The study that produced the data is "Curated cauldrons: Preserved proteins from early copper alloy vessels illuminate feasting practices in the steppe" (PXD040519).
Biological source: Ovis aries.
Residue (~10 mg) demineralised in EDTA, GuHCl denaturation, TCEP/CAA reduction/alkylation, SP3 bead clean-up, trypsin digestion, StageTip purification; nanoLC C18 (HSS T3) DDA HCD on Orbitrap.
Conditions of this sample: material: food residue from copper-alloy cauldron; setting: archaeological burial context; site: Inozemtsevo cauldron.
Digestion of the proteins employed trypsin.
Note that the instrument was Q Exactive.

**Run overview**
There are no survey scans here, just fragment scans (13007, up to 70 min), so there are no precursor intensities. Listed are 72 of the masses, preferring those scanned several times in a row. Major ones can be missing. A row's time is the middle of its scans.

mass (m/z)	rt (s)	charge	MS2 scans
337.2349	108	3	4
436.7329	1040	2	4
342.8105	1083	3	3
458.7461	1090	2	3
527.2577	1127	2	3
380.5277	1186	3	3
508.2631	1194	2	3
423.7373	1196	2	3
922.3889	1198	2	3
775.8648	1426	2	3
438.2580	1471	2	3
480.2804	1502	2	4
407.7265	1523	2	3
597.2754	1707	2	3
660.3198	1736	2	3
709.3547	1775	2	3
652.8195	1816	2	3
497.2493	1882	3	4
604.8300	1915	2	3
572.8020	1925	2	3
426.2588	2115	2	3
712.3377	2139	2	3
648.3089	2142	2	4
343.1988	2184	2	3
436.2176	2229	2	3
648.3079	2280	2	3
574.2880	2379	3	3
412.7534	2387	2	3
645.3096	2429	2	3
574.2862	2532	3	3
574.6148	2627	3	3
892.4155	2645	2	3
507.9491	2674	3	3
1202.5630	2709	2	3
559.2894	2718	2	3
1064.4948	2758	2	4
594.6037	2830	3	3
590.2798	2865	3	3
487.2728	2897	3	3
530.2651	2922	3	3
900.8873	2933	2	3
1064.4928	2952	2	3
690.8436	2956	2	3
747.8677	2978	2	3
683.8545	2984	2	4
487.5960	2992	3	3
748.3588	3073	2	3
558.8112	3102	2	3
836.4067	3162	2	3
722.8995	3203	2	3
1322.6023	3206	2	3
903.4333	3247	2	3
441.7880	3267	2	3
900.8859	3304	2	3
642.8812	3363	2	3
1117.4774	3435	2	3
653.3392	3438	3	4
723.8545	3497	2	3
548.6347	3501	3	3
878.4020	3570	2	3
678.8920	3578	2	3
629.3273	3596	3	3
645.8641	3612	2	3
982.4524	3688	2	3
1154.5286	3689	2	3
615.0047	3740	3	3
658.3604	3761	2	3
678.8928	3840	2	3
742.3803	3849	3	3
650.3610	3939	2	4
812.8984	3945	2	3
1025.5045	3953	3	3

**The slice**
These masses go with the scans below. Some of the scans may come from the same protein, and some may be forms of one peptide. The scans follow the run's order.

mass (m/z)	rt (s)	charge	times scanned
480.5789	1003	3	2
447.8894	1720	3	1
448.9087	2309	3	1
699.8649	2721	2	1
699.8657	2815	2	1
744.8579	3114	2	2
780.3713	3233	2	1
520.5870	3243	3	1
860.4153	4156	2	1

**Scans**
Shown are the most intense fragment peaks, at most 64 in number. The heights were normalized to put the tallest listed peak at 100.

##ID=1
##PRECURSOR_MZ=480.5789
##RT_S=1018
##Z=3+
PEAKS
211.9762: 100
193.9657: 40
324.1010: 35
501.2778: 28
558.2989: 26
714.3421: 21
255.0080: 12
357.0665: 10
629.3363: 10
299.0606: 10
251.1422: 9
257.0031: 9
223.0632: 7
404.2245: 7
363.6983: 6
Peak labels: 404.2245 (y4) | 501.2778 (y5 +P) | 251.1422 (y5(2+)) | 558.2989 (y6 +G) | 629.3363 (y7 +A) | 363.6983 (y8(2+) +P) | 714.3421 (b8)
Proposed sequence: KGETGPSGPAGPTGAR (confidence 90%)
Protein: Collagen alpha-1(I) chain (JEQ12_002924, A0A835ZZ30)

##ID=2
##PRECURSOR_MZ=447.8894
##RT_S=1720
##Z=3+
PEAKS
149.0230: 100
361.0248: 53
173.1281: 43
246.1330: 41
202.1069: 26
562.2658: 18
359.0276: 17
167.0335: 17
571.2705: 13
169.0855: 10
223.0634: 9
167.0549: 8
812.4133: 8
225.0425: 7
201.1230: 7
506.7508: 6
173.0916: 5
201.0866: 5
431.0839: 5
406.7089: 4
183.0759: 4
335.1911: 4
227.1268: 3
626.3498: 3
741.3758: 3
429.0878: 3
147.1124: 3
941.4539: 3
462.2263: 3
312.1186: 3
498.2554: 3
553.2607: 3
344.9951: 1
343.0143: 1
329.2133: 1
Peak labels: 147.1124 (y1 +K) | 335.1911 (y3 +ST) | 498.2554 (y4 +Y) | 626.3498 (y5 +K) | 741.3758 (y6 +D) | 812.4133 (y7 +A) | 406.7089 (y7(2+)) | 941.4539 (y8 +Q[+0.9840]) | 506.7508 (y9(2+) +A) | 571.2705 (y10(2+) +E) | 201.1230 (b2 +SL) | 462.2263 (y8-H2O(2+)) | 562.2658 (y10-H2O(2+)) | 173.1281 (a2)
Proposed sequence: SLEAQ[+0.9840]ADKYSTK (confidence 99%)
Protein: Tropomyosin 2 (TPM2, A0AC11B041)

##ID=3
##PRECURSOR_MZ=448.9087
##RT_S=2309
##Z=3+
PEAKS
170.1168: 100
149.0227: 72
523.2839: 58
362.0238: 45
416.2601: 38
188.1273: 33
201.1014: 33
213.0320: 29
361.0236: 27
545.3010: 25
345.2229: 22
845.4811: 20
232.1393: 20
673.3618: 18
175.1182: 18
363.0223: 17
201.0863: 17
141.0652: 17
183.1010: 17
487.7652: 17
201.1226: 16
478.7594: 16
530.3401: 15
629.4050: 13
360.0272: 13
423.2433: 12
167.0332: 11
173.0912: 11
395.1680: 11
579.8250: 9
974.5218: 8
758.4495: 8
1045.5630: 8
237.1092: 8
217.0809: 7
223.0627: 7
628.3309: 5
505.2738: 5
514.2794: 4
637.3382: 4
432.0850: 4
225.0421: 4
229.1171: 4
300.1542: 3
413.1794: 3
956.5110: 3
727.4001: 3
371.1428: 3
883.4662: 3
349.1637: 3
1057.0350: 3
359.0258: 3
Peak labels: 175.1182 (y1 +R) | 530.3401 (y4 +NKL) | 629.4050 (y5 +V) | 758.4495 (y6 +Q[+0.9840]) | 845.4811 (y7 +S) | 423.2433 (y7(2+)) | 974.5218 (y8 +E) | 487.7652 (y8(2+)) | 1045.5630 (y9 +A) | 523.2839 (y9(2+)) | 579.8250 (y10(2+) +I) | 637.3382 (y11(2+) +D) | 300.1542 (b3 +ADI) | 956.5110 (y8-H2O) | 478.7594 (y8-H2O(2+)) | 514.2794 (y9-H2O(2+)) | 628.3309 (y11-H2O(2+))
Proposed sequence: ADIAESQ[+0.9840]VNKLR (confidence 99%)
Protein: Uncharacterized protein (MYH1, A0AC11C1S8)

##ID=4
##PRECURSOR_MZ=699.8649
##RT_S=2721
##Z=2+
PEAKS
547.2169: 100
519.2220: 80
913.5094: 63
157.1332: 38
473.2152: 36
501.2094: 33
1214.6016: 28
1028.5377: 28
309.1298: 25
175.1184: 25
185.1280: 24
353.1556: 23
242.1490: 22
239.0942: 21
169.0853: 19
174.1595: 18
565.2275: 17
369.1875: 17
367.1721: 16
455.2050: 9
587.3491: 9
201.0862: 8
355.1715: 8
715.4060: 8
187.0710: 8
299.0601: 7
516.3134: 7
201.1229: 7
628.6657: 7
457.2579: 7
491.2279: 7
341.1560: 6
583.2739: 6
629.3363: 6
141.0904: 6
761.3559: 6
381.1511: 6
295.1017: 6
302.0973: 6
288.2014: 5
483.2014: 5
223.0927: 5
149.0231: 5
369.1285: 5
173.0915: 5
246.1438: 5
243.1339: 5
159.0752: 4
Peak labels: 175.1184 (y1 +R) | 288.2014 (y2 +L) | 516.3134 (y4 +EV) | 587.3491 (y5 +A) | 715.4060 (y6 +Q) | 913.5094 (y8 +PT) | 457.2579 (y8(2+)) | 1028.5377 (y9 +N[+0.9840]) | 1214.6016 (y11 +GQ[+0.9840]) | 185.1280 (b2 +AL) | 242.1490 (b3 +G) | 583.2739 (b6 +Q[+0.9840]N[+0.9840]P) | 157.1332 (a2) | 302.0973 (int(GQ[+0.9840]N[+0.9840]))
Proposed sequence: ALGQ[+0.9840]N[+0.9840]PTQAEVLR (confidence 98%)
Protein: Probable threonine protease PRSS50 (JEQ12_008523, A0A835ZXE5)

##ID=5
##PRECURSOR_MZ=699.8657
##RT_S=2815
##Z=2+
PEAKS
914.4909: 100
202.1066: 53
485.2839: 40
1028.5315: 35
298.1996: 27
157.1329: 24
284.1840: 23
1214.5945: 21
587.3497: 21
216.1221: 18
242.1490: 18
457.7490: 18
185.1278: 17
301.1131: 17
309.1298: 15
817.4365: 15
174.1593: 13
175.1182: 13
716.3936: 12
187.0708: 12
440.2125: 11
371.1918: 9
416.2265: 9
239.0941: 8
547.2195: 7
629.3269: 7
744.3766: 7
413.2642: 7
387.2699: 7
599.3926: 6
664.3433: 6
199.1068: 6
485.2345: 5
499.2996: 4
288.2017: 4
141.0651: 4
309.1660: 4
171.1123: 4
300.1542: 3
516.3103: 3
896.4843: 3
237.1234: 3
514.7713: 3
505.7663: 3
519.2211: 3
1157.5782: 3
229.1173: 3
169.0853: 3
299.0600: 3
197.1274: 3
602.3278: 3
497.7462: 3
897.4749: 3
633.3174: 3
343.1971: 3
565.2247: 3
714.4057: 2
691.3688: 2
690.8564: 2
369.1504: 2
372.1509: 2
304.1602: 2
The same precursor as scan 4, but 2 min later. A modification may sit on another residue here, which would move the fragments between the two sites. The peaks in common include scan 4's b2, b3, y1, y2, y4, y5, y9 and y11.
Peak labels: 175.1182 (y1 +R) | 288.2017 (y2 +L) | 387.2699 (y3 +V) | 516.3103 (y4 +E) | 587.3497 (y5 +A) | 716.3936 (y6 +Q[+0.9840]) | 817.4365 (y7 +T) | 914.4909 (y8 +P) | 457.7490 (y8(2+)) | 1028.5315 (y9 +N) | 514.7713 (y9(2+)) | 1157.5782 (y10 +Q[+0.9840]) | 1214.5945 (y11 +G) | 664.3433 (y12(2+) +L) | 185.1278 (b2 +AL) | 242.1490 (b3 +G) | 371.1918 (b4 +Q[+0.9840]) | 485.2345 (b5 +N) | 896.4843 (y8-H2O) | 505.7663 (y9-H2O(2+)) | 157.1329 (a2) | 343.1971 (a4) | 690.8564 (precursor-H2O(2+)) | 171.1123 (int(LG)) | 187.0708 (int(GQ[+0.9840])) | 199.1068 (int(PT)) | 229.1173 (int(EV)) | 300.1542 (int(LGQ[+0.9840])) | 301.1131 (int(GQ[+0.9840]N))
Proposed sequence: ALGQ[+0.9840]NPTQ[+0.9840]AEVLR (confidence 99%)
Protein: Probable threonine protease PRSS50 (JEQ12_008523, A0A835ZXE5)

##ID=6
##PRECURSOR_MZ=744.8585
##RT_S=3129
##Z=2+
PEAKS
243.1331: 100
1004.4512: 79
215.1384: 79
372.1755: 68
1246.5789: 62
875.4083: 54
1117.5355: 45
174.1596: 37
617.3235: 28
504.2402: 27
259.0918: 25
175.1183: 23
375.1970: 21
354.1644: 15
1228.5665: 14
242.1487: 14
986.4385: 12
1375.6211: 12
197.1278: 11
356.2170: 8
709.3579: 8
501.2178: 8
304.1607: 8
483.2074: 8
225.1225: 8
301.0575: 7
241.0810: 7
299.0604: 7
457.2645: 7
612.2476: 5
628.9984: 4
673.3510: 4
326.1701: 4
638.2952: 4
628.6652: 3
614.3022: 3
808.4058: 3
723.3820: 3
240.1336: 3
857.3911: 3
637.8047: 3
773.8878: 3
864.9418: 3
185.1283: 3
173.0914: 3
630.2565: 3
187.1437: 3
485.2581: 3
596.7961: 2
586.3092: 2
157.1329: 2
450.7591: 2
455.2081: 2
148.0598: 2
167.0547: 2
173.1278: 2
Peak labels: 175.1183 (y1 +R) | 304.1607 (y2 +E) | 375.1970 (y3 +A) | 504.2402 (y4 +E) | 617.3235 (y5 +I) | 875.4083 (y7 +EE) | 1004.4512 (y8 +E) | 1117.5355 (y9 +L) | 1246.5789 (y10 +E) | 1375.6211 (y11 +E) | 243.1331 (b2 +IE) | 372.1755 (b3 +E) | 485.2581 (b4 +L) | 614.3022 (b5 +E) | 857.3911 (y7-H2O) | 986.4385 (y8-H2O) | 1228.5665 (y10-H2O) | 225.1225 (b2-H2O) | 354.1644 (b3-H2O) | 215.1384 (a2) | 457.2645 (a4) | 586.3092 (a5) | 241.0810 (int(EE-H2O)) | 259.0918 (int(EE)) | 501.2178 (int(EELE))
Proposed sequence: IEELEEEIEAER (confidence 50%); alternatively IEELEEELEAER (confidence 50%)
Leucine and isoleucine cannot be told apart here.
Protein: Uncharacterized protein (MYH1, A0AC11C1S8)

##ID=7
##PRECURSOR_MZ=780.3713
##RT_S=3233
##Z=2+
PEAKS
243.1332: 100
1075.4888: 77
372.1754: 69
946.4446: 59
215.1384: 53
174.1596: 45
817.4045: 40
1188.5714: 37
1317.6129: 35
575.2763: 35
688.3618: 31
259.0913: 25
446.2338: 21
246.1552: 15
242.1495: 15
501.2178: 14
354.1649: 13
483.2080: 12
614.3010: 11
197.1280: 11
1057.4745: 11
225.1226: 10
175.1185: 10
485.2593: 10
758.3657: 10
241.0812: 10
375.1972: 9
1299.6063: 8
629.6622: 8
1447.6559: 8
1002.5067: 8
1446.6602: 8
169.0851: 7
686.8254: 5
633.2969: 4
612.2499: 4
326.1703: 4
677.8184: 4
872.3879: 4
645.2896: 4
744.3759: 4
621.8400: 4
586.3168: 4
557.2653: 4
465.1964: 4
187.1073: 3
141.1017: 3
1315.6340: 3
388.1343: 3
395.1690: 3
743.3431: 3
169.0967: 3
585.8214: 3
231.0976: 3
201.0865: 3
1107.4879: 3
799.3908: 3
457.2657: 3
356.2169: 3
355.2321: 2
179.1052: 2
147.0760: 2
Peak labels: 246.1552 (y2 +RA) | 375.1972 (y3 +E) | 446.2338 (y4 +A) | 575.2763 (y5 +E) | 688.3618 (y6 +I) | 817.4045 (y7 +E) | 946.4446 (y8 +E) | 1075.4888 (y9 +E) | 1188.5714 (y10 +L) | 1317.6129 (y11 +E) | 1446.6602 (y12 +E) | 243.1332 (b2 +IE) | 372.1754 (b3 +E) | 485.2593 (b4 +L) | 614.3010 (b5 +E) | 743.3431 (b6 +E) | 872.3879 (b7 +E) | 557.2653 (y5-H2O) | 799.3908 (y7-H2O) | 1057.4745 (y9-H2O) | 1299.6063 (y11-H2O) | 225.1226 (b2-H2O) | 354.1649 (b3-H2O) | 215.1384 (a2) | 457.2657 (a4) | 201.0865 (int(EA)) | 231.0976 (int(EE-CO)) | 241.0812 (int(EE-H2O)) | 259.0913 (int(EE)) | 388.1343 (int(EEE)) | 501.2178 (int(EELE)) | 1447.6559 (y12 isotope)
Proposed sequence: IEELEEEIEAERA (confidence 90%)
Protein: Uncharacterized protein (MYH1, A0AC11C1S8)

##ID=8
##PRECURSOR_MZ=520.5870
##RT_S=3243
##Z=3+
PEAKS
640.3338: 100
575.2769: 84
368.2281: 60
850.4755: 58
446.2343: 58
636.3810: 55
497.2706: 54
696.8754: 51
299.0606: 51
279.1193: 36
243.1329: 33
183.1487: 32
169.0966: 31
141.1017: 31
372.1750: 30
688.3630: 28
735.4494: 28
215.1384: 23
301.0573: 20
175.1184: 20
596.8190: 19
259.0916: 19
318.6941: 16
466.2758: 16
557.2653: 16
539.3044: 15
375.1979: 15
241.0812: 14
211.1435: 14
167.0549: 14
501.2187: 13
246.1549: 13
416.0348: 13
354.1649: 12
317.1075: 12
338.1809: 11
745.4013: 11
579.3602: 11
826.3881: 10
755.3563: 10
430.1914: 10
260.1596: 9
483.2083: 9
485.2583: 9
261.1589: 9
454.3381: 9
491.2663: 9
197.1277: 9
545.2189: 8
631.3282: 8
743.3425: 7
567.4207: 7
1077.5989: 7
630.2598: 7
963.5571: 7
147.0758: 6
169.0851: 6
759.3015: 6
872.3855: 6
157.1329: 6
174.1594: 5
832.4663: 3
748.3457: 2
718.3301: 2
The same neutral mass as scan 7, in a different charge state and at about the same time. Recurring here: that scan's b4, b6, b7, y2, y3, y4, y5 and y6.
Peak labels: 246.1549 (y2 +RA) | 375.1979 (y3 +E) | 446.2343 (y4 +A) | 575.2769 (y5 +E) | 688.3630 (y6 +I) | 243.1329 (b2 +IE) | 372.1750 (b3 +E) | 485.2583 (b4 +L) | 743.3425 (b6 +EE) | 872.3855 (b7 +E) | 557.2653 (y5-H2O) | 354.1649 (b3-H2O) | 215.1384 (a2) | 501.2187 (int(EELE))
Proposed sequence: IEELEEEIEAERA (confidence 99%)
Protein: Uncharacterized protein (MYH1, A0AC11C1S8)

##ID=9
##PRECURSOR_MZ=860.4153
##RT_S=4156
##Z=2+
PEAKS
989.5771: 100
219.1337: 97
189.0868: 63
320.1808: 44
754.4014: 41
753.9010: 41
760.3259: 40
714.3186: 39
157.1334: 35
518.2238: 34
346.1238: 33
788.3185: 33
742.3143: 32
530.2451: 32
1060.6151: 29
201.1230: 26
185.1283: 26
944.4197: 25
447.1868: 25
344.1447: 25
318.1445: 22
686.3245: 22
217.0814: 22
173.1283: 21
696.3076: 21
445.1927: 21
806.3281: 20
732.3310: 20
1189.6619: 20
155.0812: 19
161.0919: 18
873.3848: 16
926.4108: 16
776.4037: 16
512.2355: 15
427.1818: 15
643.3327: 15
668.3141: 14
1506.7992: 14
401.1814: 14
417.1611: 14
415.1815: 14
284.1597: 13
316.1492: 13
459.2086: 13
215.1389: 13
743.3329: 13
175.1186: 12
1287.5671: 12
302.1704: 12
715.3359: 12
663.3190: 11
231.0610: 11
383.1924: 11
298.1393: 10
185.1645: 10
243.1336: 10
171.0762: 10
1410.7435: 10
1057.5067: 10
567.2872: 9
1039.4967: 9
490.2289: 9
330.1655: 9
Peak labels: 219.1337 (y2 +SL) | 320.1808 (y3 +T) | 663.3190 (y6 +N[+0.9840]DI) | 776.4037 (y7 +L) | 185.1283 (b2 +AI) | 530.2451 (b5 +SEE) | 643.3327 (b6 +L) | 873.3848 (b8 +DN[+0.9840]) | 944.4197 (b9 +A) | 1057.5067 (b10 +L) | 1287.5671 (b12 +N[+0.9840]D) | 201.1230 (y2-H2O) | 302.1704 (y3-H2O) | 383.1924 (b4-H2O) | 512.2355 (b5-H2O) | 926.4108 (b9-H2O) | 1039.4967 (b10-H2O) | 157.1334 (a2) | 330.1655 (int(ISE)) | 344.1447 (int(LDN[+0.9840])) | 346.1238 (int(SEE)) | 415.1815 (int(LDN[+0.9840]A)) | 445.1927 (int(N[+0.9840]DIT)) | 459.2086 (int(ISEE))
Proposed sequence: AISEELDN[+0.9840]ALN[+0.9840]DITSL (confidence 98%)
Protein: Tropomyosin 2 (TPM2, A0AC11B041)

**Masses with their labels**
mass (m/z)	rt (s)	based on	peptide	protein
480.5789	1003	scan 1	KGETGPSGPAGPTGAR	Collagen alpha-1(I) chain (A0A835ZZ30)
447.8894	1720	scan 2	SLEAQ[+0.9840]ADKYSTK	TPM2
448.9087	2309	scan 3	ADIAESQ[+0.9840]VNKLR	MYH1
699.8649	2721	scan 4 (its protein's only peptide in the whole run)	ALGQ[+0.9840]N[+0.9840]PTQAEVLR	Probable threonine protease PRSS50 (A0A835ZXE5) (rests on one peptide)
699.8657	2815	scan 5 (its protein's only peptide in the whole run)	ALGQ[+0.9840]NPTQ[+0.9840]AEVLR	Probable threonine protease PRSS50 (A0A835ZXE5) (rests on one peptide)
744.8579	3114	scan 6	IEELEEEIEAER (I or L uncertain)	MYH1
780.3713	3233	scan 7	IEELEEEIEAERA	MYH1
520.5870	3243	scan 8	IEELEEEIEAERA	MYH1
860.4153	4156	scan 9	AISEELDN[+0.9840]ALN[+0.9840]DITSL	TPM2

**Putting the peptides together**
- Scans 2 and 9: 2 peptides of Tropomyosin 2 (TPM2, A0AC11B041). These scans cover residues 206-217 and 269-284 of its 284 residues.
- Scans 3, 6, 7 and 8: 3 peptides of Uncharacterized protein (MYH1, A0AC11C1S8). These scans cover residues 1119-1131 and 1914-1925 of its 1939 residues.